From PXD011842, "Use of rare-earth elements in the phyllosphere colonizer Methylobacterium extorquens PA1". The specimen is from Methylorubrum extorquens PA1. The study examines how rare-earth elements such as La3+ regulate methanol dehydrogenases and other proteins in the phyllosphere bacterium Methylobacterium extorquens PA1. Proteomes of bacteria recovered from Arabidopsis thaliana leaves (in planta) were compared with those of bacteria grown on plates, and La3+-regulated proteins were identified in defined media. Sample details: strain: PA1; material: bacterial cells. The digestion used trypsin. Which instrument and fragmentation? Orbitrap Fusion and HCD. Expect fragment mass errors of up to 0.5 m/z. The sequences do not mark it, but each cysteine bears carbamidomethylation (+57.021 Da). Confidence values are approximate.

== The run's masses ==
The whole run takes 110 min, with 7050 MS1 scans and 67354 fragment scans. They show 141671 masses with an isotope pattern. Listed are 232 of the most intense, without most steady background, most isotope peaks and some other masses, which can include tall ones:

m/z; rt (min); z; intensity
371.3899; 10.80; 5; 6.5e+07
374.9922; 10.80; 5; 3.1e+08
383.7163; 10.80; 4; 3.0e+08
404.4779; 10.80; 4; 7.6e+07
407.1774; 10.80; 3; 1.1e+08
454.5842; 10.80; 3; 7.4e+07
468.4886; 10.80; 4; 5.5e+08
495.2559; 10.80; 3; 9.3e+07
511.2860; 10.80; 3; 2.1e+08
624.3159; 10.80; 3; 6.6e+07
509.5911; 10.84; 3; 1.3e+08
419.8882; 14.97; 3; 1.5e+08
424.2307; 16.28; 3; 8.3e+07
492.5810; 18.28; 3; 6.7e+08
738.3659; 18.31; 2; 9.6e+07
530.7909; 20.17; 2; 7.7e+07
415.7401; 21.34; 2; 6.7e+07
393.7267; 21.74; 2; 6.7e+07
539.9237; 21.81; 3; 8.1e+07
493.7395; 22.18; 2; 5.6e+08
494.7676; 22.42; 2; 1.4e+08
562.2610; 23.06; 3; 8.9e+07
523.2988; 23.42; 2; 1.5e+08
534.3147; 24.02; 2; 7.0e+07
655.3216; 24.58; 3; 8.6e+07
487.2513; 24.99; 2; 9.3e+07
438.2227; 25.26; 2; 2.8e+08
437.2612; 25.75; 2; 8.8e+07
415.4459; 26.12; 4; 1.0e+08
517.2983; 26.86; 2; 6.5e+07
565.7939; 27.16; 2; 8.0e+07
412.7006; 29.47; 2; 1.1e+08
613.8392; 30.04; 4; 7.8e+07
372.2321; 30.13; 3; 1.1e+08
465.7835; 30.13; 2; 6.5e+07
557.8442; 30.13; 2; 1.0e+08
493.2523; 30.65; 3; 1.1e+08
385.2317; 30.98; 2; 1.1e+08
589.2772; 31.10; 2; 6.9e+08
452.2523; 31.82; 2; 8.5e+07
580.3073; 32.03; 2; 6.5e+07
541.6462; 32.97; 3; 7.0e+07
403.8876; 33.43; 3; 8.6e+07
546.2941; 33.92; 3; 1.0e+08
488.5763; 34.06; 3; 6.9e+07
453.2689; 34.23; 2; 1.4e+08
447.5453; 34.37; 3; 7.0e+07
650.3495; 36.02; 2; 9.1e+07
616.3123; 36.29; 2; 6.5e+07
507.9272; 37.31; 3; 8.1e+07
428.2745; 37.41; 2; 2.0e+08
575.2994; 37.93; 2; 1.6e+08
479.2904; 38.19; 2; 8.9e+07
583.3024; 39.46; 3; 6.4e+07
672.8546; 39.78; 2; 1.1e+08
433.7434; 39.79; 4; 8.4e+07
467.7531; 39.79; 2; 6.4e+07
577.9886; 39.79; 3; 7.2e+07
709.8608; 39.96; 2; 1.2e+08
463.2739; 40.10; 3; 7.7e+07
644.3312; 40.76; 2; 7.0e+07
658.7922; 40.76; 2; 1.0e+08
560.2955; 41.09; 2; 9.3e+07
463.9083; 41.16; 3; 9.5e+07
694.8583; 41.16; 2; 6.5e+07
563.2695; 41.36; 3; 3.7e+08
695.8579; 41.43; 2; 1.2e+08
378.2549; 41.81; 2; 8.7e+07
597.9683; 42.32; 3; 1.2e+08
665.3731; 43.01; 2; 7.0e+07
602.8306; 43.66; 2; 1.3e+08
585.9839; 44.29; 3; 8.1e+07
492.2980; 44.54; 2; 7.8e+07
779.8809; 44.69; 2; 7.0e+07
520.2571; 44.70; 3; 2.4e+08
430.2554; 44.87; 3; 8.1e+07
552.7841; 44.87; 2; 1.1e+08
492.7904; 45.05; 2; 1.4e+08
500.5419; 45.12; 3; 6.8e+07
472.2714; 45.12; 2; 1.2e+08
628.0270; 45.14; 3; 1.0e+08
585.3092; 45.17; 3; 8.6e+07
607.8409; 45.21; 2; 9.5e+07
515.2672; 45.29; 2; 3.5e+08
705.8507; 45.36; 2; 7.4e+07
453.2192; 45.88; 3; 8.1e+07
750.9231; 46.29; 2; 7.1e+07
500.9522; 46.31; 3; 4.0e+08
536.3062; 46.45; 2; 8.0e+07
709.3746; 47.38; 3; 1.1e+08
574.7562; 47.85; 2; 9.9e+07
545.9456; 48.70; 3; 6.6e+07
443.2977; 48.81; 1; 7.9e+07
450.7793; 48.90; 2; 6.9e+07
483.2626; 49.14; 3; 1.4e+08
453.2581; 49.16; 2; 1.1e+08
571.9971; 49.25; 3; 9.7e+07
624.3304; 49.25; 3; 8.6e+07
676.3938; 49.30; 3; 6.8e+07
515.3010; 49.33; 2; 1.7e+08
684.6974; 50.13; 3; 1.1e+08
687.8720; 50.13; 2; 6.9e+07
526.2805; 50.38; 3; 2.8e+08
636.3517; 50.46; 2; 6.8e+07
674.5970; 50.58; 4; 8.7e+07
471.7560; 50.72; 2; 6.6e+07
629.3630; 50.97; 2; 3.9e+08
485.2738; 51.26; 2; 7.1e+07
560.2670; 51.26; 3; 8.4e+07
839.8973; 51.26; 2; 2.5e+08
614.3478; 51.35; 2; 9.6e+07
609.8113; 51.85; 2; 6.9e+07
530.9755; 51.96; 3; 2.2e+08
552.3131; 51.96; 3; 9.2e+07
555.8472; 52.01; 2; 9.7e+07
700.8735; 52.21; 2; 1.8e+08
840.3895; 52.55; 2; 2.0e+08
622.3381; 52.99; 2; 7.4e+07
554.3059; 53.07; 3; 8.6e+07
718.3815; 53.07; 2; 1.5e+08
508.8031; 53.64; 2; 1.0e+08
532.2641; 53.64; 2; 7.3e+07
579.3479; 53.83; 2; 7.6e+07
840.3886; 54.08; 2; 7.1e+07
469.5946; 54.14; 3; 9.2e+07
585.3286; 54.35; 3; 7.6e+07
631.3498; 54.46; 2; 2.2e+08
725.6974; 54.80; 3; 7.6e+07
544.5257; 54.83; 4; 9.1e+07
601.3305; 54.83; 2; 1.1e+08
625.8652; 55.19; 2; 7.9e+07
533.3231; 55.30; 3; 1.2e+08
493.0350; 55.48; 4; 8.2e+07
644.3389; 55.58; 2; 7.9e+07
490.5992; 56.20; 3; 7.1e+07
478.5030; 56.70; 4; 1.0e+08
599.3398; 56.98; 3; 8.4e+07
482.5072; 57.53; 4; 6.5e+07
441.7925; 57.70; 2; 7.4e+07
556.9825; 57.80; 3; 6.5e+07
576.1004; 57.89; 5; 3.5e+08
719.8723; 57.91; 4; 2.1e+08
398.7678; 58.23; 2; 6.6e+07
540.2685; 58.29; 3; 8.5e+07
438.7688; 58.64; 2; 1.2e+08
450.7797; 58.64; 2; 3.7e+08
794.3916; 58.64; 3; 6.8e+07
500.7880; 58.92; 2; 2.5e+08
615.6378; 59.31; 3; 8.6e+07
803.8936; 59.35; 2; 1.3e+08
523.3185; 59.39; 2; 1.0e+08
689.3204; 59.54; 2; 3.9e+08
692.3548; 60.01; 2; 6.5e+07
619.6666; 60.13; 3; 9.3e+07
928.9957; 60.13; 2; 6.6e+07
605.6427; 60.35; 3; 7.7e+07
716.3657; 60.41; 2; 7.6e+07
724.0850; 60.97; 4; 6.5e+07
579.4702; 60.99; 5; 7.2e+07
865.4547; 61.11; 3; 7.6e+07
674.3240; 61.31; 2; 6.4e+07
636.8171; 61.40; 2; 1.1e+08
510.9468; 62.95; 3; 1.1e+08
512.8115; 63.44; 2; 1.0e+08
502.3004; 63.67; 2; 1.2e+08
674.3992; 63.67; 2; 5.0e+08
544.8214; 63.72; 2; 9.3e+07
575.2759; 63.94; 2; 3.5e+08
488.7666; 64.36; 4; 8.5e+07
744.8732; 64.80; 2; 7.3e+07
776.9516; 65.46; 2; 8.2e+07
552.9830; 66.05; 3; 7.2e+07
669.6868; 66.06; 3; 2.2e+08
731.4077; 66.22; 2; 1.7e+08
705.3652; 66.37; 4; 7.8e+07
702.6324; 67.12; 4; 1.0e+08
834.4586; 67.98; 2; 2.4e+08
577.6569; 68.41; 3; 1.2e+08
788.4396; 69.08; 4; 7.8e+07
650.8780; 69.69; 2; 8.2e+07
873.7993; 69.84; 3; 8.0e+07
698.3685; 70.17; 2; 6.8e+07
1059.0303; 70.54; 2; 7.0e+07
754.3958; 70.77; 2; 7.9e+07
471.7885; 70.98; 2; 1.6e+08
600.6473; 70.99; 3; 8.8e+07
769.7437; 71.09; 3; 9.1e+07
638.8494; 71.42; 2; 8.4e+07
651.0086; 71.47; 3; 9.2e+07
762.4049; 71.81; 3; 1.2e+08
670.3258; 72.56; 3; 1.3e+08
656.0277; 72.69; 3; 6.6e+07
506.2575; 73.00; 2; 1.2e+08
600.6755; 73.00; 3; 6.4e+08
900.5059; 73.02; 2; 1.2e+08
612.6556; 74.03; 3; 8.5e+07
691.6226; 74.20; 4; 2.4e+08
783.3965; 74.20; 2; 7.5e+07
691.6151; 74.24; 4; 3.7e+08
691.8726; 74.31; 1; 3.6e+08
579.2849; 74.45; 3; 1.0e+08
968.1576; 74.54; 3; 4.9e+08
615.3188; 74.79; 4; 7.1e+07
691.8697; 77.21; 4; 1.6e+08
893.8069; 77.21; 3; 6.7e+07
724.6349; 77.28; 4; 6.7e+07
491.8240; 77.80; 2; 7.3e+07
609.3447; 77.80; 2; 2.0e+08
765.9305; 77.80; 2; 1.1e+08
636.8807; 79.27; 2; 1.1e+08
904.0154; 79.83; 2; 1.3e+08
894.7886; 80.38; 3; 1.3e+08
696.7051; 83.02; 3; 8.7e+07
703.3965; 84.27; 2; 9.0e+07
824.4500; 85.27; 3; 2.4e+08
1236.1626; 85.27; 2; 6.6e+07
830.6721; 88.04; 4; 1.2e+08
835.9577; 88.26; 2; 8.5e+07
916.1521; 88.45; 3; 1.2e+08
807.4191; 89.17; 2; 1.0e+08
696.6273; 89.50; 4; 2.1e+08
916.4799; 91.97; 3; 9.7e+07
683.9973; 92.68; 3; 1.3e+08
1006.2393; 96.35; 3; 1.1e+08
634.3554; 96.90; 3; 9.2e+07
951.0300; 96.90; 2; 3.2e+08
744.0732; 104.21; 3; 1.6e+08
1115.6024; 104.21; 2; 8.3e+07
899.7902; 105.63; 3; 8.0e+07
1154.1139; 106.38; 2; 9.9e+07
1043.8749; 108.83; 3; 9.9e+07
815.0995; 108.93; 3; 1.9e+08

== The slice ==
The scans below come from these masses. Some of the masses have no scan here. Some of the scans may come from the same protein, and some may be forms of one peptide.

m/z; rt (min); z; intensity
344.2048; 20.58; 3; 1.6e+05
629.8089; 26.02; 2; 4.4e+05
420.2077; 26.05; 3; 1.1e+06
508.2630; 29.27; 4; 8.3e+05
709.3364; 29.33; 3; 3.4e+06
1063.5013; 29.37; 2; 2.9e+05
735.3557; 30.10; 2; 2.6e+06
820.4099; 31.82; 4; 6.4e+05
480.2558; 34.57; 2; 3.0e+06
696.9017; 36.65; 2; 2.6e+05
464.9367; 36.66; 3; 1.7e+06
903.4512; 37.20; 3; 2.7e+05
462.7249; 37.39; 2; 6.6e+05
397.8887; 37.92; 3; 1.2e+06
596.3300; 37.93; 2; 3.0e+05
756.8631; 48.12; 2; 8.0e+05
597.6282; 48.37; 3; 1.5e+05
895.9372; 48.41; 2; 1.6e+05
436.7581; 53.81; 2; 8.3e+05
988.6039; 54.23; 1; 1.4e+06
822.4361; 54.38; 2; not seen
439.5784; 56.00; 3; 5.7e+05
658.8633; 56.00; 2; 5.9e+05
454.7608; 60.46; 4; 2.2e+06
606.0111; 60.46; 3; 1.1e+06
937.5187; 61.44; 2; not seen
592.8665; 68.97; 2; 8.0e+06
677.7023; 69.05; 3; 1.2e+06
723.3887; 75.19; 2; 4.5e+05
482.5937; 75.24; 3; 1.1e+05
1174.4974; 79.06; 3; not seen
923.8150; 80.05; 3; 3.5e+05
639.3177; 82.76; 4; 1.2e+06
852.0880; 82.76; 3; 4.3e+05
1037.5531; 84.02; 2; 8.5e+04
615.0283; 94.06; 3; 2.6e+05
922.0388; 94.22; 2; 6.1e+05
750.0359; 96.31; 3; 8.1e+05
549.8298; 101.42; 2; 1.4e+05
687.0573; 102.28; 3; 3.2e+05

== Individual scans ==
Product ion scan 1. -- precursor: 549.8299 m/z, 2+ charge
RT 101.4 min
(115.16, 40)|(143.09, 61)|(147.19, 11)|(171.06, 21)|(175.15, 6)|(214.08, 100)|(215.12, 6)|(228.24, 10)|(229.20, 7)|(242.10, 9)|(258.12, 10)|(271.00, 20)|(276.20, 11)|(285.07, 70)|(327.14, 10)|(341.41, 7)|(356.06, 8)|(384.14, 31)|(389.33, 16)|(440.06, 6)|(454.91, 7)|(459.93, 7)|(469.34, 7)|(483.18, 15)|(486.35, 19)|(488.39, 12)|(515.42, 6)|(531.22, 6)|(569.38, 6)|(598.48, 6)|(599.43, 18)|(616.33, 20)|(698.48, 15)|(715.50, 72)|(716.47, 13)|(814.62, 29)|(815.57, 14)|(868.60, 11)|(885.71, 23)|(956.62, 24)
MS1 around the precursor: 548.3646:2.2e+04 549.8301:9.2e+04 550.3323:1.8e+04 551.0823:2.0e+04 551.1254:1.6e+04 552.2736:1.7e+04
Peak labels: 115.16 -> a1+, 143.09 -> b1+, 147.19 -> y1+, 214.08 -> b2+, 258.12 -> y2-H2O+, 276.20 -> y2+, 285.07 -> b3+, 384.14 -> b4+, 389.33 -> y3+, 483.18 -> b5+, 488.39 -> y4+, 598.48 -> y5-H2O+, 599.43 -> y5-NH3+, 616.33 -> y5+, 698.48 -> y6-NH3+, 715.50 -> y6+, 716.47 -> y6+ isotope, 814.62 -> y7+, 815.57 -> y7+ isotope, 868.60 -> y8-NH3+, 885.71 -> y8+, 956.62 -> y9+
Candidates:
  (+43.01)-VAAVVQVLEK | 90%

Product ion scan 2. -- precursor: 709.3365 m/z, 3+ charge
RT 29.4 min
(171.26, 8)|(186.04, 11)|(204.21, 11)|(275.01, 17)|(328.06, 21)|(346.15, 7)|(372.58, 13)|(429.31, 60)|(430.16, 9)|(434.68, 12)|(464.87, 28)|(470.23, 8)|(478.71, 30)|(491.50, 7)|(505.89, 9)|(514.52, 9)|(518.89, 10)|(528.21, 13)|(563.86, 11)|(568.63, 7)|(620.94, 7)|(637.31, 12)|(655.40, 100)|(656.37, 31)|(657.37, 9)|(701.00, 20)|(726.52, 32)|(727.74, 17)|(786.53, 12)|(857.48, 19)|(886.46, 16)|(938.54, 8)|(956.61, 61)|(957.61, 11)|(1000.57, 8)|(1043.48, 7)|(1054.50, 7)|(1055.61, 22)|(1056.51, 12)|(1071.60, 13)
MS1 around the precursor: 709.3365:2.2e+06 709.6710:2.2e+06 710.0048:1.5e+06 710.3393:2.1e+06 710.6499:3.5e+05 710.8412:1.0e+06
Peak labels: 204.21 -> y2+, 429.31 -> y5+, 430.16 -> y5+ isotope, 563.86 -> b11++, 620.94 -> b12++, 655.40 -> y7+, 656.37 -> y7+ isotope, 701.00 -> b13++, 726.52 -> y8+, 786.53 -> b7+, 857.48 -> b8+, 886.46 -> y9+, 938.54 -> b9-H2O+, 956.61 -> b9+, 957.61 -> b9+ isotope, 1000.57 -> y10+, 1054.50 -> y11-NH3+, 1055.61 -> b10+, 1056.51 -> b10+ isotope, 1071.60 -> y11+
Candidates:
  AGENEREAVVANCAPEGPAGK | 99%

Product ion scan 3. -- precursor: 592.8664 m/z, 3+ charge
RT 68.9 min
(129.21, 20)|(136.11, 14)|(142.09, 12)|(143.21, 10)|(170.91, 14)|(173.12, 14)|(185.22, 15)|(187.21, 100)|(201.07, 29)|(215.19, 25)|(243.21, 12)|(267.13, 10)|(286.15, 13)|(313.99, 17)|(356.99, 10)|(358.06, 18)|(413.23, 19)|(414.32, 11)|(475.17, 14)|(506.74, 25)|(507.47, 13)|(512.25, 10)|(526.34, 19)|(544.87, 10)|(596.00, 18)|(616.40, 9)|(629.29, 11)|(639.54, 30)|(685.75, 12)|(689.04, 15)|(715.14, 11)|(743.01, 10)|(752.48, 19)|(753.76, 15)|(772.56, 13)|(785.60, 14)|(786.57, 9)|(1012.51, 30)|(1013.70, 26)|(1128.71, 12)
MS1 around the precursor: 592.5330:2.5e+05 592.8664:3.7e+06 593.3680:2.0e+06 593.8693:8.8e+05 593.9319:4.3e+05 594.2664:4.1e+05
Peak labels: no ion series assigned
Candidates: not identified

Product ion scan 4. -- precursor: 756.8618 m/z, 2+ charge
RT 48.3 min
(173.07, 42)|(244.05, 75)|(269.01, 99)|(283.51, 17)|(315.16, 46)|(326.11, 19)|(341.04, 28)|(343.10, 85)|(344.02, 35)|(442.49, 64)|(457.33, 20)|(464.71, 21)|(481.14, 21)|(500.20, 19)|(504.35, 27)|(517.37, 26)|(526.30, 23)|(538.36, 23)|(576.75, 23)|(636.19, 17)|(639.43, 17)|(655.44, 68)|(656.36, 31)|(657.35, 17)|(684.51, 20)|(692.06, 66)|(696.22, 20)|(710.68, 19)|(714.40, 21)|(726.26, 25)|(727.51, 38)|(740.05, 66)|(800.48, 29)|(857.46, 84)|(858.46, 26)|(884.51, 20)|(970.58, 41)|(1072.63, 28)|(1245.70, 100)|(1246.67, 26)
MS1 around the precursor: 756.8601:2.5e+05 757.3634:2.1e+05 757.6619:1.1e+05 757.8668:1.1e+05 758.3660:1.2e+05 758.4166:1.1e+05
Peak labels: 173.07 -> b1+, 244.05 -> b2+, 315.16 -> a3+, 343.10 -> b3+, 442.49 -> b4+, 576.75 -> y12-H2O++, 655.44 -> y7+, 656.36 -> y7+ isotope, 726.26 -> y8+
Candidates:
  (+43.01)-EAVVANCAPEGPAGK | 40%

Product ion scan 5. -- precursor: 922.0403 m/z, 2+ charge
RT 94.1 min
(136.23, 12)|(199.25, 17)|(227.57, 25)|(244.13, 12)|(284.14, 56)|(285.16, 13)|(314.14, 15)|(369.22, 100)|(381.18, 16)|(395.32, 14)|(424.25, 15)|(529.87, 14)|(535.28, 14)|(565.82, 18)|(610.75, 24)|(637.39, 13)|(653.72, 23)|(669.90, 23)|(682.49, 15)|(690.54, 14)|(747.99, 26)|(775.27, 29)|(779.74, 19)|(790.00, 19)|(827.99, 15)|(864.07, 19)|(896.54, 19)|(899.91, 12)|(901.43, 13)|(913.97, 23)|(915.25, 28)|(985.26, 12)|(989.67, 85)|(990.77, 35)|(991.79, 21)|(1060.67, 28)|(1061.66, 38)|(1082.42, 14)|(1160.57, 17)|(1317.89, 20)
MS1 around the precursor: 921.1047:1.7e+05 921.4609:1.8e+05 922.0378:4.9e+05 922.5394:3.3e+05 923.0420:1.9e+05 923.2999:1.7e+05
Peak labels: 199.25 -> a2+, 284.14 -> b3+, 369.22 -> y3+, 682.49 -> y6+, 779.74 -> y7+, 989.67 -> y9+, 990.77 -> y9+ isotope, 1060.67 -> y10+, 1317.89 -> y13+
Candidates:
  ILGIEGAEAPLPSLLPPR | 90%

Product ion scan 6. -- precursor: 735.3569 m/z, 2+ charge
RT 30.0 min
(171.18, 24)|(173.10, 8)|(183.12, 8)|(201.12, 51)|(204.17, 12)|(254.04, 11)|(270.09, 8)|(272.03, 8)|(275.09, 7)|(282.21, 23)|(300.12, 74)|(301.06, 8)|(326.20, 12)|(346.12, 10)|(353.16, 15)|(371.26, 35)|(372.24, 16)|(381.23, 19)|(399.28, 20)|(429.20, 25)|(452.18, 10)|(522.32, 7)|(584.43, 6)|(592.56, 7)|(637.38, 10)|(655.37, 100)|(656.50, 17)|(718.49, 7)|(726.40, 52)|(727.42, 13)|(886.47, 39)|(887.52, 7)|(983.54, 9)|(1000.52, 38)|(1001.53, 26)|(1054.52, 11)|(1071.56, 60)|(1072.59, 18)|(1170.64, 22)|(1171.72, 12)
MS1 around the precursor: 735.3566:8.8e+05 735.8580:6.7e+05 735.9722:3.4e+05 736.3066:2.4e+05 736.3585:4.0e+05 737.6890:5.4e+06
Relative to scan 2, the neutral mass is about 656.29 Da lighter. Recurring here: scan 2's y2+, y5+, y7+, y9+, y10+ and y11+. Moved by the same mass: that scan's b8+ to 201.12 (b2+ here), b9+ to 300.12 (b3+ here), b10+ to 399.28 (b4+ here).
Peak labels: 173.10 -> a2+, 183.12 -> b2-H2O+, 201.12 -> b2+, 204.17 -> y2+, 275.09 -> y3+, 282.21 -> b3-H2O+, 300.12 -> b3+, 371.26 -> a4+, 372.24 -> y4+, 381.23 -> b4-H2O+, 399.28 -> b4+, 429.20 -> y5+, 452.18 -> b5-H2O+, 584.43 -> b6+, 637.38 -> y7-H2O+, 655.37 -> y7+, 656.50 -> y7+ isotope, 886.47 -> y9+, 887.52 -> y9+ isotope, 983.54 -> y10-NH3+, 1000.52 -> y10+, 1001.53 -> y10+ isotope, 1054.52 -> y11-NH3+, 1071.56 -> y11+, 1072.59 -> y11+ isotope, 1170.64 -> y12+, 1171.72 -> y12+ isotope
Candidates:
  EAVVANCAPEGPAGK | 99%

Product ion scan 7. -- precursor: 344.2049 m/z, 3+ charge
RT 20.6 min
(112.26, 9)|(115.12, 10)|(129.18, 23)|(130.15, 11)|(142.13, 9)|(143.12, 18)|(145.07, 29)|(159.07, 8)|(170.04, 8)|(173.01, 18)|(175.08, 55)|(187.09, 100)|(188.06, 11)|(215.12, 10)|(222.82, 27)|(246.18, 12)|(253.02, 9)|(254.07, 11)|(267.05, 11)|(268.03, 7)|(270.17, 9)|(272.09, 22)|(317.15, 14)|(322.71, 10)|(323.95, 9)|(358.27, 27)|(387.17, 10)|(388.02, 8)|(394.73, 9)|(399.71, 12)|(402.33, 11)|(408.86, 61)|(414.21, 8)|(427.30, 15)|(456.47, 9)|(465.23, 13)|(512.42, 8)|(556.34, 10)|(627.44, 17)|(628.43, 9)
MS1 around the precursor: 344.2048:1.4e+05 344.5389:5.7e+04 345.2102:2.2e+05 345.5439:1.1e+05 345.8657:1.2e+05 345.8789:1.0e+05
Peak labels: 175.08 -> y1+, 187.09 -> a2+, 215.12 -> b2+, 222.82 -> y4++, 322.71 -> b6++, 387.17 -> y3+, 408.86 -> y7++, 465.23 -> y8++
Candidates:
  TLRTDGLVR | 75%

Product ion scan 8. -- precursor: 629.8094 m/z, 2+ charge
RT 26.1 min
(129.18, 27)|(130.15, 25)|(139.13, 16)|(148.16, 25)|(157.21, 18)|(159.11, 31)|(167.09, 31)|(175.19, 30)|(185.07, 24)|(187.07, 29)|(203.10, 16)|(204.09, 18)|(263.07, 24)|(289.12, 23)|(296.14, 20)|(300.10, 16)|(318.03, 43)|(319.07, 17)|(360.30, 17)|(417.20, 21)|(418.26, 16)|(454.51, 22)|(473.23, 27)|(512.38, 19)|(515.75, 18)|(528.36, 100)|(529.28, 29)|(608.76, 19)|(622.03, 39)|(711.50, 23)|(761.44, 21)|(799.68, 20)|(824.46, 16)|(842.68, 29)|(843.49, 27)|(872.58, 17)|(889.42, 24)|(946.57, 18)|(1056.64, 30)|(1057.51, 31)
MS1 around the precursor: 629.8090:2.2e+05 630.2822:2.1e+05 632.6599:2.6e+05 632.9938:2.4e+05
Peak labels: 129.18 -> y1-H2O+, 175.19 -> a2+, 185.07 -> b2-H2O+, 203.10 -> b2+, 204.09 -> y2+, 318.03 -> b3+, 417.20 -> b4+, 528.36 -> b10++, 711.50 -> y7+, 824.46 -> y8-H2O+, 842.68 -> y8+, 1056.64 -> y10+
Candidates:
  TTDVMAEHGIGK | 90%

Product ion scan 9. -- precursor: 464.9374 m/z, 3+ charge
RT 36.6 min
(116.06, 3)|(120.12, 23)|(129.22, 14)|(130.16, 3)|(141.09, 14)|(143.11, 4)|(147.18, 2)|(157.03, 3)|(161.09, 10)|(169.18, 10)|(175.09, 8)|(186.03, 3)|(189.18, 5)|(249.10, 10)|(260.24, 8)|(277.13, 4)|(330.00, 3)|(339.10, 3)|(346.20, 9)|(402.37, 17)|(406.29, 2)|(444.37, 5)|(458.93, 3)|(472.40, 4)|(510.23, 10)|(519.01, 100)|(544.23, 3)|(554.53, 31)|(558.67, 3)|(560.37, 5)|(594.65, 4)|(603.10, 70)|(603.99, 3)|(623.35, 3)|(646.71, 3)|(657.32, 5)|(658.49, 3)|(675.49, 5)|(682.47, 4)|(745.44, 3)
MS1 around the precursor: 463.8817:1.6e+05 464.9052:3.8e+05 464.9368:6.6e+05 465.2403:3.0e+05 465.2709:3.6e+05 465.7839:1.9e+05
Peak labels: 161.09 -> a2+, 175.09 -> y1+, 189.18 -> b2+, 346.20 -> y9+++, 402.37 -> y11+++, 510.23 -> y9-H2O++ or y9-NH3++, 519.01 -> y9++, 554.53 -> y10++, 603.10 -> y11++, 646.71 -> y12++, 682.47 -> y6+
Candidates:
  TSPAPTRPSLPLR | 99%

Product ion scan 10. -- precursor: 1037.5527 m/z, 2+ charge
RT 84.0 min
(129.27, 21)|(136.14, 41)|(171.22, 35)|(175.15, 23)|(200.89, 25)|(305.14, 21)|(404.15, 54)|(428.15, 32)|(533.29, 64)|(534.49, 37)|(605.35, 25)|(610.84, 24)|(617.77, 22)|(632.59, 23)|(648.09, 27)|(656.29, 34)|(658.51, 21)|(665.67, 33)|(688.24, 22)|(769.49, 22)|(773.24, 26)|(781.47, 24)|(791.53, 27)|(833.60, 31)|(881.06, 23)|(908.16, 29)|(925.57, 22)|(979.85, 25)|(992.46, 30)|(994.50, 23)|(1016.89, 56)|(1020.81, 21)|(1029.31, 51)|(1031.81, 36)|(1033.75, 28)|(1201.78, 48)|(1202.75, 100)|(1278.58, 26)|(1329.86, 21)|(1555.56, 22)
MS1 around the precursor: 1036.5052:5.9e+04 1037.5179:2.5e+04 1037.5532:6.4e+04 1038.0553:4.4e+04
Peak labels: 136.14 -> imm(Y), 175.15 -> y1+, 305.14 -> b3+, 404.15 -> b4+, 533.29 -> b5+, 632.59 -> b6+, 665.67 -> y12++, 1201.78 -> y11+, 1329.86 -> y12+
Candidates:
  (+43.01)-GFGVEVIKPYDTPVGSPIR | 40%

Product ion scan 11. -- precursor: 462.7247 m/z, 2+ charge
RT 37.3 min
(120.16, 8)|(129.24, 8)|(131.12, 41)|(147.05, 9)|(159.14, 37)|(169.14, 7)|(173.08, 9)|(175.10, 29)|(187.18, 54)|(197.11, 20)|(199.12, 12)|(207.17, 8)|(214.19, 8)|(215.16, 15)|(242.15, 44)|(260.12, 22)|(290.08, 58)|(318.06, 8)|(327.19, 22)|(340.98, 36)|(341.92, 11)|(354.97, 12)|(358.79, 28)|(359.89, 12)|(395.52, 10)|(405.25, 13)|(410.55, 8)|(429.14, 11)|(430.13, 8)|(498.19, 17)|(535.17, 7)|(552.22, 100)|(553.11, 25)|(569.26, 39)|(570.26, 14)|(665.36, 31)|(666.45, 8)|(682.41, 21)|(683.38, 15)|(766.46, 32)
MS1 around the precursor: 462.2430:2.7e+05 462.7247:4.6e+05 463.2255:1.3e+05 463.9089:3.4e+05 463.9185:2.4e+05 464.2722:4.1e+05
Peak labels: 120.16 -> imm(F), 131.12 -> a2+, 159.14 -> b2+, 175.10 -> y1+, 242.15 -> b3-H2O+, 260.12 -> b3+, 290.08 -> y2+, 405.25 -> y3+, 535.17 -> y4-NH3+, 552.22 -> y4+, 553.11 -> y4+ isotope, 665.36 -> y5+, 666.45 -> y5+ isotope, 766.46 -> y6+
Candidates:
  SATLFDDR | 99%

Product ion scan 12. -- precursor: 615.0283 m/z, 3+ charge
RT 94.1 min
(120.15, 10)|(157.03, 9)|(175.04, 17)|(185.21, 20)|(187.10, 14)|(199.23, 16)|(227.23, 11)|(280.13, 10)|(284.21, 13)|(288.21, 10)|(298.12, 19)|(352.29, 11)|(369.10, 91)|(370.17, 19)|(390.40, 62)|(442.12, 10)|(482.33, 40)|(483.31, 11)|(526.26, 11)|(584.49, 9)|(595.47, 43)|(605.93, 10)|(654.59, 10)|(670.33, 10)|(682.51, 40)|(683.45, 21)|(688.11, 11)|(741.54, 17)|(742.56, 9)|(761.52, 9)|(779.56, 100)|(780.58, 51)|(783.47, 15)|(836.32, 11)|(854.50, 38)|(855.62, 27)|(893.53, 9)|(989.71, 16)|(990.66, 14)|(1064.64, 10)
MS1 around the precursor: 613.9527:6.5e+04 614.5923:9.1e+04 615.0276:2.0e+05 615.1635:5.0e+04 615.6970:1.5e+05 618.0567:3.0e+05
The same neutral mass as scan 5, in a different charge state and at about the same time. Shared peaks include scan 5's b3+, y3+, y6+, y7+ and y9+.
Peak labels: 175.04 -> y1+, 185.21 -> y3++, 199.23 -> a2+, 227.23 -> b2+, 284.21 -> b3+, 352.29 -> y3-NH3+, 369.10 -> y3+, 370.17 -> y3+ isotope, 390.40 -> y7++, 482.33 -> y4+, 483.31 -> y4+ isotope, 526.26 -> b5+, 595.47 -> y5+, 682.51 -> y6+, 683.45 -> y6+ isotope, 761.52 -> y7-H2O+, 779.56 -> y7+, 783.47 -> b8+, 854.50 -> b9+, 989.71 -> y9+, 1064.64 -> b11+
Candidates:
  ILGIEGAEAPLPSLLPPR | 99%

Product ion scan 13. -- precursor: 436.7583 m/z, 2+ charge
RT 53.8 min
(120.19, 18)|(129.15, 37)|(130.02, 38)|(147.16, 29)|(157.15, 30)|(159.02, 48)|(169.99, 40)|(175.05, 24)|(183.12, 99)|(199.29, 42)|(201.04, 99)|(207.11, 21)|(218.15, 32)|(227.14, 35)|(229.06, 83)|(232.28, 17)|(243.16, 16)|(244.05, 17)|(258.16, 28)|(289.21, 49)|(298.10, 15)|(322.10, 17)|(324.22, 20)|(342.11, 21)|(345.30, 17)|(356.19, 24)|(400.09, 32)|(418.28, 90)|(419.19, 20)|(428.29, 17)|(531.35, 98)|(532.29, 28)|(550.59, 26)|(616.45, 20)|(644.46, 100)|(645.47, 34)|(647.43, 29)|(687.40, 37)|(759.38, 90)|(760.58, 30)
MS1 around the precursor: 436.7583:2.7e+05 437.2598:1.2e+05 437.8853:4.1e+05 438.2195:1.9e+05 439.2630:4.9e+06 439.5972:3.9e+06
Peak labels: 129.15 -> y1-H2O+, 147.16 -> y1+, 218.15 -> y2+, 229.06 -> b2+, 289.21 -> y3+, 324.22 -> b3-H2O+, 342.11 -> b3+, 418.28 -> y4+, 419.19 -> y4+ isotope, 531.35 -> y5+, 532.29 -> y5+ isotope, 644.46 -> y6+, 645.47 -> y6+ isotope, 759.38 -> y7+
Candidates:
  LDLLEAAK | 99%

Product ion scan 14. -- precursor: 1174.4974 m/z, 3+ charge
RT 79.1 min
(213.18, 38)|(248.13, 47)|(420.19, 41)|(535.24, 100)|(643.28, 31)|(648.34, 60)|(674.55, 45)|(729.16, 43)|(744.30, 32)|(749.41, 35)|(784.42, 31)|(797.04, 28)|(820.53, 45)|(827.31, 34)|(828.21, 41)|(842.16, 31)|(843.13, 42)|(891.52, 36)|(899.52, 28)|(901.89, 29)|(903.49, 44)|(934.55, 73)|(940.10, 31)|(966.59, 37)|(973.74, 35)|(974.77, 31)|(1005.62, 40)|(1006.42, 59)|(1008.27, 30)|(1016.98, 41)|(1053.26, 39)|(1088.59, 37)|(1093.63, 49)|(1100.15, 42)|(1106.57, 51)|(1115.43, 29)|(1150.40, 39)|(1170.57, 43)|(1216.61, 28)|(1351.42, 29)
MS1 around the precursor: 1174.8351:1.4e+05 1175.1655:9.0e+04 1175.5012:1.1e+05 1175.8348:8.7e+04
Peak labels: 248.13 -> y2+, 420.19 -> y4+, 535.24 -> y5+ or b5+, 648.34 -> y6+, 749.41 -> y7+, 820.53 -> y8+, 827.31 -> y17++, 891.52 -> y9+, 899.52 -> b17++, 966.59 -> b9+, 1005.62 -> y11+, 1053.26 -> b10+ or y22-H2O++, 1106.57 -> y12+, 1216.61 -> y13-H2O+, 1351.42 -> b27++
Candidates:
  ACTDSGCTLSCDAGEVLASATCQTGGAATLDGDTK | 90%

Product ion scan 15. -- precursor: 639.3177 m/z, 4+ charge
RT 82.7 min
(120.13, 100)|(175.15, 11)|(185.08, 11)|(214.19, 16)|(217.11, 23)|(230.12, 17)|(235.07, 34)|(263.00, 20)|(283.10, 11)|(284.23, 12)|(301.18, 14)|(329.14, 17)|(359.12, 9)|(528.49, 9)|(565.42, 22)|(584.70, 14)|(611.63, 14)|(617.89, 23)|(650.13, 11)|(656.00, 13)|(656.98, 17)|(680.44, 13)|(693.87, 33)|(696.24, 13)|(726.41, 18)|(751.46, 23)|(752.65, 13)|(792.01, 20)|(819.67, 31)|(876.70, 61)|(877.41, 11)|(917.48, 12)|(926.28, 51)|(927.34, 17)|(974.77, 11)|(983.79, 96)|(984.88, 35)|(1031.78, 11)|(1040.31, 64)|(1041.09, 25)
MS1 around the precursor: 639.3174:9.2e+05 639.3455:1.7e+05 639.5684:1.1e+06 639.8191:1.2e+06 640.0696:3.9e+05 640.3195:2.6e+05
Peak labels: 120.13 -> imm(F), 175.15 -> y1+, 235.07 -> a2+, 263.00 -> b2+, 359.12 -> b4-H2O+, 565.42 -> y4+, 584.70 -> y14+++, 617.89 -> y15+++, 680.44 -> y5+, 693.87 -> y17+++, 726.41 -> y12++, 751.46 -> y6+, 819.67 -> y13++, 876.70 -> y14++, 917.48 -> b9+, 926.28 -> y15++, 974.77 -> y16-H2O++, 983.79 -> y16++, 1040.31 -> y17++
Candidates:
  FDGGVLDVNWRPFSNVADFKDR | 99%

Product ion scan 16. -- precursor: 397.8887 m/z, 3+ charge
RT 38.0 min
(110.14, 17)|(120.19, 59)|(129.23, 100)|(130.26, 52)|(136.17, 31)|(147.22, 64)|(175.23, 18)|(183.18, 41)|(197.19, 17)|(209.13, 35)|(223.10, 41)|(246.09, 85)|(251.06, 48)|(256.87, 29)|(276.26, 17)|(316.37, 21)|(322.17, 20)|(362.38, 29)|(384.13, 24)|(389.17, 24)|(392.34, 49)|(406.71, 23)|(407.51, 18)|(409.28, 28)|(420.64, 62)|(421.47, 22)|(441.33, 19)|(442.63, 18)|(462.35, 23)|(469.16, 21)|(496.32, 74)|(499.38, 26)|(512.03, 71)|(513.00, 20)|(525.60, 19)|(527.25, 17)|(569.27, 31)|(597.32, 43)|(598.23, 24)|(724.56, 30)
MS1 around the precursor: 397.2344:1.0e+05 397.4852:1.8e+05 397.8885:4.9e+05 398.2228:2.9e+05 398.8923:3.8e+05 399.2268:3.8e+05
Peak labels: 110.14 -> imm(H), 120.19 -> imm(F), 129.23 -> y1-H2O+, 136.17 -> imm(Y), 147.22 -> y1+, 246.09 -> y2+, 322.17 -> b3+, 362.38 -> y7++, 409.28 -> y3+, 441.33 -> a4+, 469.16 -> b4+, 496.32 -> y4+, 597.32 -> b6+
Candidates:
  LAHFAGVSYVK | 99%

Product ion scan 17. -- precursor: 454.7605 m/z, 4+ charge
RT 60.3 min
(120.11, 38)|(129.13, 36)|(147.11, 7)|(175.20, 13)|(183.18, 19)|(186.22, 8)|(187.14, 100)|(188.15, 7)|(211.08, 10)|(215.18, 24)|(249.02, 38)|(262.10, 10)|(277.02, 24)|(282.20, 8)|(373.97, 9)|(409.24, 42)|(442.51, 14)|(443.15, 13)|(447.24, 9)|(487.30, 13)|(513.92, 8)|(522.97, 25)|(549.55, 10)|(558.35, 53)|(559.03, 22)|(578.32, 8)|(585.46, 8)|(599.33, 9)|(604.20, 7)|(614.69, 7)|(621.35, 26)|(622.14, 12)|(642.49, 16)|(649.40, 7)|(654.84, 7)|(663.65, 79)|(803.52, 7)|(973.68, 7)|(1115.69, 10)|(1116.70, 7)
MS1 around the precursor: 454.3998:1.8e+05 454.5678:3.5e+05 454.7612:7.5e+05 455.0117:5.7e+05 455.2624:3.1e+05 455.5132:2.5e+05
Peak labels: 120.11 -> imm(F), 129.13 -> y1-H2O+, 147.11 -> y1+, 187.14 -> a2+, 215.18 -> b2+, 262.10 -> y2+, 447.24 -> y4+, 487.30 -> y9++, 513.92 -> y10-H2O++, 522.97 -> y10++, 549.55 -> y11-H2O++, 558.35 -> y11++, 614.69 -> y12++, 663.65 -> y13++, 803.52 -> y7+, 973.68 -> y9+, 1115.69 -> y11+, 1116.70 -> y11+ isotope
Candidates:
  TIFEPIAAGLKEVGKDK | 99%

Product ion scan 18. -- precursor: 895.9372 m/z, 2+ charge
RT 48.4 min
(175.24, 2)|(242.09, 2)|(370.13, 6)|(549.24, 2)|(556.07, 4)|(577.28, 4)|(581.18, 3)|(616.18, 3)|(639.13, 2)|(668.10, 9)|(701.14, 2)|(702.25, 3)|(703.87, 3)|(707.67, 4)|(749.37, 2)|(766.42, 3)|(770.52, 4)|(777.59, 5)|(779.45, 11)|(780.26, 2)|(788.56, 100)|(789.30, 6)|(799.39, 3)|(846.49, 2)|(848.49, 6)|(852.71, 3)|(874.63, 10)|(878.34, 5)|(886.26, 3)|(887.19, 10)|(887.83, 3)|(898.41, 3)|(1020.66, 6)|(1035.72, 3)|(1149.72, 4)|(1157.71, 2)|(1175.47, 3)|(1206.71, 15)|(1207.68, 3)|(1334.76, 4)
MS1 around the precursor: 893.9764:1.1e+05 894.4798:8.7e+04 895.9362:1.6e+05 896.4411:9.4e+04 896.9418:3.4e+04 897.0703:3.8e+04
Peak labels: 175.24 -> y1+, 370.13 -> b4+, 577.28 -> y5+, 668.10 -> y13++, 777.59 -> y7+, 779.45 -> y16-H2O++, 788.56 -> y16++, 848.49 -> y8+, 887.19 -> prec-H2O++, 1020.66 -> y10+, 1149.72 -> y11+, 1206.71 -> y12+, 1207.68 -> y12+ isotope, 1334.76 -> y13+
Candidates:
  (+43.01)-GDPGSKGETAATVSAPFR | 85%

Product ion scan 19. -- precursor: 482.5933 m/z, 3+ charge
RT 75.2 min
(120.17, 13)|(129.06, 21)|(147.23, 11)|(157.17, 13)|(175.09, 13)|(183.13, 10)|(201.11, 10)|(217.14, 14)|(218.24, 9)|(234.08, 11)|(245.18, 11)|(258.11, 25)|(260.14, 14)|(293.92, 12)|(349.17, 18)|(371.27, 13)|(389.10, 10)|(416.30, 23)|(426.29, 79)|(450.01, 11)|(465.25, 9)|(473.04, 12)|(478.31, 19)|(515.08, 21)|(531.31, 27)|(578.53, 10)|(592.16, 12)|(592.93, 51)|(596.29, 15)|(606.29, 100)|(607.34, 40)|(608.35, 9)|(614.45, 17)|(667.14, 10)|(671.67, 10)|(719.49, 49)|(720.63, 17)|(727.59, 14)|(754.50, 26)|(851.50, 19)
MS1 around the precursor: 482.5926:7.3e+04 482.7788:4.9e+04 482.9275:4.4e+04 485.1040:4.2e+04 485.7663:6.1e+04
Peak labels: 129.06 -> y1-H2O+, 147.23 -> y1+, 175.09 -> y3++, 201.11 -> y2-NH3+, 258.11 -> b3+, 349.17 -> y3+, 478.31 -> y4+, 596.29 -> b6-H2O+, 606.29 -> y6+, 607.34 -> y6+ isotope, 614.45 -> b6+, 719.49 -> y7+, 720.63 -> y7+ isotope, 727.59 -> b7+
Candidates:
  GSIQEVLLGAEMAK | 99%

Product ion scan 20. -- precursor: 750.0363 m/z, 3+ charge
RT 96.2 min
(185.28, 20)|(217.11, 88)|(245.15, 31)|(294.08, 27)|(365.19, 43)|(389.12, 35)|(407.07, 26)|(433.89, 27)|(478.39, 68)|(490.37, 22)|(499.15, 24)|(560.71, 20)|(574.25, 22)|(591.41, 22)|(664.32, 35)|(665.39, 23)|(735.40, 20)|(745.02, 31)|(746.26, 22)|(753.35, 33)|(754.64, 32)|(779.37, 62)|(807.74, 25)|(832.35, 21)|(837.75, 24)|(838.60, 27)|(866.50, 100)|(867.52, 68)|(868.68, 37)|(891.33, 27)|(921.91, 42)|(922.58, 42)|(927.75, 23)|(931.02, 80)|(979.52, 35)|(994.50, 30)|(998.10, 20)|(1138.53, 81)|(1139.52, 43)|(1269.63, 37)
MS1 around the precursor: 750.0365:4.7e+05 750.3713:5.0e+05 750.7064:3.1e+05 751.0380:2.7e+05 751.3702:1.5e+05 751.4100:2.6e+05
Peak labels: 217.11 -> a2+, 245.15 -> b2+, 389.12 -> b4+, 407.07 -> y3+, 433.89 -> y7++ or b9++, 478.39 -> y4+, 490.37 -> b10++, 560.71 -> y10-H2O++, 664.32 -> y5+, 735.40 -> b15++ or b8-H2O+, 753.35 -> b8+, 779.37 -> y6+, 838.60 -> a9+, 866.50 -> y7+ or b9+, 921.91 -> b18++, 979.52 -> b10+, 994.50 -> y8+, 1138.53 -> y10+, 1139.52 -> y10+ isotope, 1269.63 -> y11+
Candidates:
  MLGSPPVAIIMGSQSDWATMR | 99%

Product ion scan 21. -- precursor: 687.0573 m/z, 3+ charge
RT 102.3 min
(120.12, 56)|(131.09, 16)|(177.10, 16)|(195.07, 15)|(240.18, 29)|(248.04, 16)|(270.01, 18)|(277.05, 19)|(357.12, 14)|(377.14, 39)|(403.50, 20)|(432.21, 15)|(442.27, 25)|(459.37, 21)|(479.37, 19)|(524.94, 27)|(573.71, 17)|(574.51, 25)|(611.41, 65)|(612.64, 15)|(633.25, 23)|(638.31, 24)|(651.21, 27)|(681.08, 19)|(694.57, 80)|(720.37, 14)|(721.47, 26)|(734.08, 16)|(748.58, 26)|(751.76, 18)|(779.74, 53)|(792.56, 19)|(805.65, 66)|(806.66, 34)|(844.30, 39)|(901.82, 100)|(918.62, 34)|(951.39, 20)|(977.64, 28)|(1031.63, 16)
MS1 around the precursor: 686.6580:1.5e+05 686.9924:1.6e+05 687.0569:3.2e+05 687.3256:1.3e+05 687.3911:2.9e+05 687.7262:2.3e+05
Peak labels: 131.09 -> a2+, 240.18 -> b3-H2O+, 403.50 -> y7++, 573.71 -> y10++, 611.41 -> y5+, 638.31 -> y11++, 681.08 -> prec-H2O+++, 694.57 -> y12++, 748.58 -> y6+, 779.74 -> y14++, 805.65 -> y7+, 806.66 -> y7+ isotope, 844.30 -> y15++, 901.82 -> y16++, 918.62 -> y8+, 951.39 -> y17++, 1031.63 -> y9+
Candidates:
  GTVDEGLLENLLGHPLILR | 99%

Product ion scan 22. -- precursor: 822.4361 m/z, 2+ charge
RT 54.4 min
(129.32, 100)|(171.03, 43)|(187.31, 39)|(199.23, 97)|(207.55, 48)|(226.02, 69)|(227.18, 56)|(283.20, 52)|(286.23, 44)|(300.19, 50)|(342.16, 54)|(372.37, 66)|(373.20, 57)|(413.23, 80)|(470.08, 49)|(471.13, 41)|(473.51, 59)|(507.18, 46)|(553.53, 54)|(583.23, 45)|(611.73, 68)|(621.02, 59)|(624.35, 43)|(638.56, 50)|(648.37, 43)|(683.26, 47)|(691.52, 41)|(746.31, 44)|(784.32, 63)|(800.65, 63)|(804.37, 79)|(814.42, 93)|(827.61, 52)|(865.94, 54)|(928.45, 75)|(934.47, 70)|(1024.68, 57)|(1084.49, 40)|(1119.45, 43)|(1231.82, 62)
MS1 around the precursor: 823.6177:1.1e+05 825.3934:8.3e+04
Peak labels: 199.23 -> a2+, 342.16 -> b3+, 372.37 -> y3+, 413.23 -> b4+, 827.61 -> y8+, 928.45 -> y9+, 1084.49 -> y11+, 1231.82 -> y12+
Candidates:
  ILDAFGVTPDAGDPKK | 90%

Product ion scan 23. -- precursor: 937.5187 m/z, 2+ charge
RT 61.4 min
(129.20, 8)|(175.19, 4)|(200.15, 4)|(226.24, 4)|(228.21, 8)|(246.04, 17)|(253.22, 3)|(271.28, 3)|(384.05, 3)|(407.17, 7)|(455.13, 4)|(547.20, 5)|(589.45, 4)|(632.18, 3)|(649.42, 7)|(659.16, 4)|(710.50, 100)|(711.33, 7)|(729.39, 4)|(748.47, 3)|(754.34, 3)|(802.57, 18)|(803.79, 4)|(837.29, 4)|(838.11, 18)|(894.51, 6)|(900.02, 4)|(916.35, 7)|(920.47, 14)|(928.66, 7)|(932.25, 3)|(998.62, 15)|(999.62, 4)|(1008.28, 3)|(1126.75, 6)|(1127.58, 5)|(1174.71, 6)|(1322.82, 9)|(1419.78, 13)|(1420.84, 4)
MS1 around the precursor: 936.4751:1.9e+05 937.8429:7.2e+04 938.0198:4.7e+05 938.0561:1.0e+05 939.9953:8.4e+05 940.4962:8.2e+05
Peak labels: 175.19 -> y1+, 200.15 -> b2+, 228.21 -> y2-H2O+, 246.04 -> y2+, 253.22 -> b3-H2O+, 271.28 -> b3+, 455.13 -> b5+, 547.20 -> y4+, 632.18 -> b7-NH3+, 649.42 -> b7+, 710.50 -> y12++, 748.47 -> b8+, 802.57 -> y14++, 838.11 -> y15++, 928.66 -> prec-H2O++, 998.62 -> y8+, 999.62 -> y8+ isotope, 1126.75 -> y9+, 1127.58 -> y9+ isotope, 1322.82 -> y11+, 1419.78 -> y12+, 1420.84 -> y12+ isotope
Candidates:
  AKAPSPPVQPIQIWDAR | 99%

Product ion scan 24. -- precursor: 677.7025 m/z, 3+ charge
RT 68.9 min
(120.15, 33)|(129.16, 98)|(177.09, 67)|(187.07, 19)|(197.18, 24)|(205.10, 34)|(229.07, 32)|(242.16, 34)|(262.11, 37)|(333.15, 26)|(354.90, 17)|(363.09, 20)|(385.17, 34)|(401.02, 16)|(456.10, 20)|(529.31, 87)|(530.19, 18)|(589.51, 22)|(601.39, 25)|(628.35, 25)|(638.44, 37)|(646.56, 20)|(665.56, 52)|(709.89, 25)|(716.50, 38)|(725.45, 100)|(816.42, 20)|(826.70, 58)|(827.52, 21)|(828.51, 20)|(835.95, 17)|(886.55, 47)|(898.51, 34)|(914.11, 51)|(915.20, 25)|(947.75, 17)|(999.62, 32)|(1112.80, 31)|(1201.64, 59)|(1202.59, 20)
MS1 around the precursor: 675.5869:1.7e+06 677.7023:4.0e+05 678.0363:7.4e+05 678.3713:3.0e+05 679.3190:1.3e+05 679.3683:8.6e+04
Peak labels: 120.15 -> imm(F), 177.09 -> a2+, 187.07 -> b2-H2O+, 205.10 -> b2+, 262.11 -> b3+, 333.15 -> a4+, 385.17 -> y3+, 529.31 -> y5+, 530.19 -> y5+ isotope, 601.39 -> y11++, 628.35 -> y6+, 665.56 -> y12++, 725.45 -> y7+, 835.95 -> y15++, 914.11 -> y17++, 1201.64 -> y11+, 1202.59 -> y11+ isotope
Candidates:
  GFGVEVIKPYDTPVGSPIR | 99%

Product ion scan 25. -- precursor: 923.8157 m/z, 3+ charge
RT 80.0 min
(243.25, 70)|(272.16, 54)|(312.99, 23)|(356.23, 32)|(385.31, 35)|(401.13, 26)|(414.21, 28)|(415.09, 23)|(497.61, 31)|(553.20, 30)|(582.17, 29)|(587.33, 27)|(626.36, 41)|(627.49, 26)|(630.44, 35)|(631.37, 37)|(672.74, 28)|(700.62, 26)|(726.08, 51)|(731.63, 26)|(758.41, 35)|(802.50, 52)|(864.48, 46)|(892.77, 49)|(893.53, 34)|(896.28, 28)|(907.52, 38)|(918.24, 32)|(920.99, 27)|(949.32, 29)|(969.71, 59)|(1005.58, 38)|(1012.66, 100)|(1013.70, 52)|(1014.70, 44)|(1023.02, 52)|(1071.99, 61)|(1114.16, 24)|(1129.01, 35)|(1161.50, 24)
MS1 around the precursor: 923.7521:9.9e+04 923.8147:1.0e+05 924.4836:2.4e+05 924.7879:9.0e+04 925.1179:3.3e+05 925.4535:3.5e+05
Peak labels: 243.25 -> b2+, 272.16 -> y2+, 356.23 -> b3+, 385.31 -> y3+, 587.33 -> b5+, 626.36 -> b6-H2O+, 630.44 -> y6+, 731.63 -> y7+, 802.50 -> y8+, 918.24 -> prec-H2O+++, 920.99 -> y20-H2O++, 1012.66 -> y10+, 1013.70 -> y10+ isotope
Candidates:
  EILACGVAPTGSVATGTATPIATGGMIPR | 90%

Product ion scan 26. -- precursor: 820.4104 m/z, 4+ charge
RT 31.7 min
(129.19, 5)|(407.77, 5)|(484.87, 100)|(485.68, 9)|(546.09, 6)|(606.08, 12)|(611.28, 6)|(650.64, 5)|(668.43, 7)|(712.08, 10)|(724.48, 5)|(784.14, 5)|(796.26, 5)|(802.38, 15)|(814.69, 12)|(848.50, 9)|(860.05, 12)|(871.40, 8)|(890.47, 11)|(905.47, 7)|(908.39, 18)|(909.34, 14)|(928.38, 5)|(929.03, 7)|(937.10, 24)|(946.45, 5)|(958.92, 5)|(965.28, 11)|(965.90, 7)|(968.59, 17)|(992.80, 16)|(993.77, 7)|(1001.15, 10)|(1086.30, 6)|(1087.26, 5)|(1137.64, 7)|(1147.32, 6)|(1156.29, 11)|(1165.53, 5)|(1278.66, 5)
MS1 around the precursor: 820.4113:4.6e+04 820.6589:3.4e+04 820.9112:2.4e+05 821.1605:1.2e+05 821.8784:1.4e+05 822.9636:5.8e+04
Peak labels: 407.77 -> y8++, 484.87 -> y10++, 606.08 -> y20+++, 611.28 -> b7+, 668.43 -> b8+, 712.08 -> y15++, 724.48 -> y24+++, 796.26 -> y27+++, 802.38 -> y18-H2O++, 814.69 -> y8+, 860.05 -> y19++, 890.47 -> y30+++, 908.39 -> y20++ or y31-NH3+++, 929.03 -> b22++, 937.10 -> y21++, 946.45 -> y32+++, 965.28 -> y33+++, 968.59 -> y10+, 1001.15 -> y22++, 1086.30 -> y24++, 1137.64 -> a14+, 1147.32 -> b27-H2O++, 1156.29 -> b27++ or y26-H2O++, 1278.66 -> b15+
Candidates:
  AGEQGPAGPQGSAGLQGPPGAAGPKGDPGPKGEQGAK | 90%

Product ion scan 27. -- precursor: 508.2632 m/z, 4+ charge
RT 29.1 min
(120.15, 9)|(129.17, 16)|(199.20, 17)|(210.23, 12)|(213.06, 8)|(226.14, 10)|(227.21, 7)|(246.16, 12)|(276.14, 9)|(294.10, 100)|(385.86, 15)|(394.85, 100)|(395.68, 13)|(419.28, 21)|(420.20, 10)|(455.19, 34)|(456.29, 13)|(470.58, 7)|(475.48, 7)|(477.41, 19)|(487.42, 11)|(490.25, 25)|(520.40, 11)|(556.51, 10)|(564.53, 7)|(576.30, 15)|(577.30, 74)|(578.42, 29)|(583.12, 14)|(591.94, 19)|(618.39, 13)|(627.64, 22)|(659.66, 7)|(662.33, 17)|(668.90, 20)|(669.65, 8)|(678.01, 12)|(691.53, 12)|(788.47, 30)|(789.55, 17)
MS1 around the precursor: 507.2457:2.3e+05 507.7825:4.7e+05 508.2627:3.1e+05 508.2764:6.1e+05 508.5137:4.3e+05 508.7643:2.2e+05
Peak labels: 120.15 -> imm(F), 210.23 -> y3++, 394.85 -> b13+++, 419.28 -> y3+, 455.19 -> b5+, 456.29 -> b5+ isotope, 490.25 -> y4+, 556.51 -> b12++, 577.30 -> y5+, 578.42 -> y5+ isotope, 591.94 -> b13++, 618.39 -> b14-H2O++, 627.64 -> b14++, 668.90 -> b15-H2O++, 678.01 -> b15++, 788.47 -> y16++
Candidates:
  GPKGDPGSKGETAATVSAPFR | 99%

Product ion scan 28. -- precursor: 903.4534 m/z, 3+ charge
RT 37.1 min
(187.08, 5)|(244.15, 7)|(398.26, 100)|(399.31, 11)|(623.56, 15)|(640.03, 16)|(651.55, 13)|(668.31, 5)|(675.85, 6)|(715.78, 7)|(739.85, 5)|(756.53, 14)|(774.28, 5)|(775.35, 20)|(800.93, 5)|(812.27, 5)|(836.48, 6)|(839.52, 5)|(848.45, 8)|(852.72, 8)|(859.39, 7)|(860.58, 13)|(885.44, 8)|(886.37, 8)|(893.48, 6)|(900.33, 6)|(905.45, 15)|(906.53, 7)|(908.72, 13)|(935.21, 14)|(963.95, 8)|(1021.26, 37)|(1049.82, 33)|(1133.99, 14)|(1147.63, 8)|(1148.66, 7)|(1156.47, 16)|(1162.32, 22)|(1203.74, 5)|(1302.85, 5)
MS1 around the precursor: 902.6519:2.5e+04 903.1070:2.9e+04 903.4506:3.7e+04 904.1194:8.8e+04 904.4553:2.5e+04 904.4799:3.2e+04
Compared with scan 26, the neutral mass is about 570.27 Da lighter. Recurring here: scan 26's b8+. Shifted by that mass, divided by the ion's charge: scan 26's y8+ to 244.15 (y2+ here), y10+ to 398.26 (y4+ here), y22++ to 715.78 (y16++ here), y24++ to 800.93 (y18++ here), y32+++ to 756.53 (y26+++ here).
Peak labels: 244.15 -> y2+, 398.26 -> y4+, 399.31 -> y4+ isotope, 623.56 -> y14++, 640.03 -> b15++, 668.31 -> b8+, 715.78 -> y16++, 756.53 -> y26+++, 775.35 -> y27+++, 800.93 -> y18++, 836.48 -> y19++, 852.72 -> y9+, 905.45 -> y10-H2O+, 908.72 -> y21++, 963.95 -> y22-H2O++ or y22-NH3++, 1021.26 -> y23++, 1049.82 -> y24++, 1133.99 -> y26++, 1156.47 -> b27++, 1162.32 -> y27++, 1302.85 -> y15+
Candidates:
  AGEQGPAGPQGSAGLQGPPGAAGPKGDPGPK | 90%

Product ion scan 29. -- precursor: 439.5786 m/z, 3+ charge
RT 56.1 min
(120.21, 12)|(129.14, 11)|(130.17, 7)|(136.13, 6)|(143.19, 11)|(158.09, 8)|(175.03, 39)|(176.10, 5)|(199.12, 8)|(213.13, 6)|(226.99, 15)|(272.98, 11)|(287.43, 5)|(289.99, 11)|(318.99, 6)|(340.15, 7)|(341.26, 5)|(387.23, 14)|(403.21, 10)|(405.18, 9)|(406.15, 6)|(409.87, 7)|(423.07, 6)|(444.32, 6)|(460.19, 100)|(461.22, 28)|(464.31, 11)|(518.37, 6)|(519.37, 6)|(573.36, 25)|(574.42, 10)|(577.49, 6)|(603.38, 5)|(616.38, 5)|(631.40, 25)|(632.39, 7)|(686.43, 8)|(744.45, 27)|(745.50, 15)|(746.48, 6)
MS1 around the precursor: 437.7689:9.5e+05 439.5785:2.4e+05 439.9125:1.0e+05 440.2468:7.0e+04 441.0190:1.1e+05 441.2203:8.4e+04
Peak labels: 120.21 -> imm(F), 158.09 -> y1-NH3+, 175.03 -> y1+, 287.43 -> y5++, 289.99 -> y2+, 387.23 -> b3-H2O+, 403.21 -> y3+, 405.18 -> b3+, 460.19 -> y4+, 461.22 -> y4+ isotope, 573.36 -> y5+, 574.42 -> y5+ isotope, 631.40 -> b5+, 632.39 -> b5+ isotope, 686.43 -> y6+, 744.45 -> b6+, 745.50 -> b6+ isotope
Candidates:
  KFEPELLGIDR | 99%

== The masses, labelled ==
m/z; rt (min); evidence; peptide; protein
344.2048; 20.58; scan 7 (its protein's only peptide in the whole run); TLRTDGLVR (uncertain); HTH crp-type domain-containing protein (A0A2N9AXH3), if the peptide is right (rests on one peptide)
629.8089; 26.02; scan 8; TTDVMAEHGIGK; ABC transporter substrate-binding protein (A0A1S1P7X0)
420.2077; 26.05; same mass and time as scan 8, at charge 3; TTDVMAEHGIGK; ABC transporter substrate-binding protein (A0A1S1P7X0)
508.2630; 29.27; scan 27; GPKGDPGSKGETAATVSAPFR; Collagen-like protein (A0A2N9AX65)
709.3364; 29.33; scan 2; AGENEREAVVANCAPEGPAGK; Collagen-like protein (A0A2N9AX65)
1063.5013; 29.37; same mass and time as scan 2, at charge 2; AGENEREAVVANCAPEGPAGK; Collagen-like protein (A0A2N9AX65)
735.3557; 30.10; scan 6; EAVVANCAPEGPAGK; Collagen-like protein (A0A2N9AX65)
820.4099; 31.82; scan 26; AGEQGPAGPQGSAGLQGPPGAAGPKGDPGPKGEQGAK; Collagen-like protein (A0A2N9AX65)
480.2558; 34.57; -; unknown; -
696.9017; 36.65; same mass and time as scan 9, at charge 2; TSPAPTRPSLPLR; minC
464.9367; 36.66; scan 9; TSPAPTRPSLPLR; minC
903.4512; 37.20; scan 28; AGEQGPAGPQGSAGLQGPPGAAGPKGDPGPK; Collagen-like protein (A0A2N9AX65)
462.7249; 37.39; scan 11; SATLFDDR; minC
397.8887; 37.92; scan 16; LAHFAGVSYVK; ABC transporter substrate-binding protein (A0A1S1P7X0)
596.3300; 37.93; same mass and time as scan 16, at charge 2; LAHFAGVSYVK; ABC transporter substrate-binding protein (A0A1S1P7X0)
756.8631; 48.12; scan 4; (+43.01)-EAVVANCAPEGPAGK (only a guess); Collagen-like protein (A0A2N9AX65), if the peptide is right
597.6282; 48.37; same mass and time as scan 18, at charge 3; (+43.01)-GDPGSKGETAATVSAPFR; Collagen-like protein (A0A2N9AX65)
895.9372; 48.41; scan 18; (+43.01)-GDPGSKGETAATVSAPFR; Collagen-like protein (A0A2N9AX65)
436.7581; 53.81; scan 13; LDLLEAAK; ABC transporter substrate-binding protein (A0A1S1P7X0)
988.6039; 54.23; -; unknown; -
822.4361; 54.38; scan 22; ILDAFGVTPDAGDPKK; Uncharacterized protein (A0A2N9ARH2)
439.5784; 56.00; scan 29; KFEPELLGIDR; minC
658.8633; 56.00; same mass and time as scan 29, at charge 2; KFEPELLGIDR; minC
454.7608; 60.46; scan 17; TIFEPIAAGLKEVGKDK; Uncharacterized protein (A0A2N9AVP1)
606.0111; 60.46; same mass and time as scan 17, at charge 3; TIFEPIAAGLKEVGKDK; Uncharacterized protein (A0A2N9AVP1)
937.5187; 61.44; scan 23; AKAPSPPVQPIQIWDAR; Collagen-like protein (A0A2N9AX65)
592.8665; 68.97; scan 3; unknown; -
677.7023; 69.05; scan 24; GFGVEVIKPYDTPVGSPIR; ABC transporter substrate-binding protein (A0A1S1P7X0)
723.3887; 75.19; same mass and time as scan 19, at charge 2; GSIQEVLLGAEMAK; ABC transporter substrate-binding protein (A0A1S1P7X0)
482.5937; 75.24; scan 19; GSIQEVLLGAEMAK; ABC transporter substrate-binding protein (A0A1S1P7X0)
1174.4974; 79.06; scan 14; ACTDSGCTLSCDAGEVLASATCQTGGAATLDGDTK; a variant or close relative of Collagen-like protein (A0A2N9AX65)
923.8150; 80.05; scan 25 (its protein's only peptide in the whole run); EILACGVAPTGSVATGTATPIATGGMIPR; Molybdopterin molybdenumtransferase (A0A2N9AQF9) (rests on one peptide)
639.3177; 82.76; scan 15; FDGGVLDVNWRPFSNVADFKDR; Uncharacterized protein (A0A2N9AVP1)
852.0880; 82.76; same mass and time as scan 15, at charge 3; FDGGVLDVNWRPFSNVADFKDR; Uncharacterized protein (A0A2N9AVP1)
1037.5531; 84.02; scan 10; (+43.01)-GFGVEVIKPYDTPVGSPIR (only a guess); ABC transporter substrate-binding protein (A0A1S1P7X0), if the peptide is right
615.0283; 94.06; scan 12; ILGIEGAEAPLPSLLPPR; minC
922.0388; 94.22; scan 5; ILGIEGAEAPLPSLLPPR; minC
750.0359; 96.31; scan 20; MLGSPPVAIIMGSQSDWATMR; purE
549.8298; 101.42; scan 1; (+43.01)-VAAVVQVLEK; Uncharacterized protein (A0A2N9AVP1)
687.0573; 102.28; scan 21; GTVDEGLLENLLGHPLILR; anmK

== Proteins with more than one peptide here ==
- Scans 1, 15 and 17: 3 peptides of Uncharacterized protein (TK0001_4725, A0A2N9AVP1, Methylorubrum extorquens). These scans cover residues 84-100 and 133-164 of its 166 residues.
- Scans 2, 6, 14, 18, 23, 26, 27 and 28: 8 peptides of Collagen-like protein (TK0001_5335, A0A2N9AX65, Methylorubrum extorquens) or of its close relatives. Scan 4 may belong here too.
- Scans 5, 9, 11, 12 and 29: 4 peptides of Probable septum site-determining protein MinC (minC, A0AAX3WMT2, Methylorubrum extorquens). These scans cover residues 2-14, 43-50, 80-97 and 186-196 of its 228 residues.
- Scans 8, 13, 16, 19 and 24: 5 peptides of ABC transporter substrate-binding protein (BK022_06645, A0A1S1P7X0, Methylorubrum extorquens). These scans cover residues 41-51, 138-151, 195-213, 289-300 and 313-320 of its 326 residues. Scan 10 may belong here too.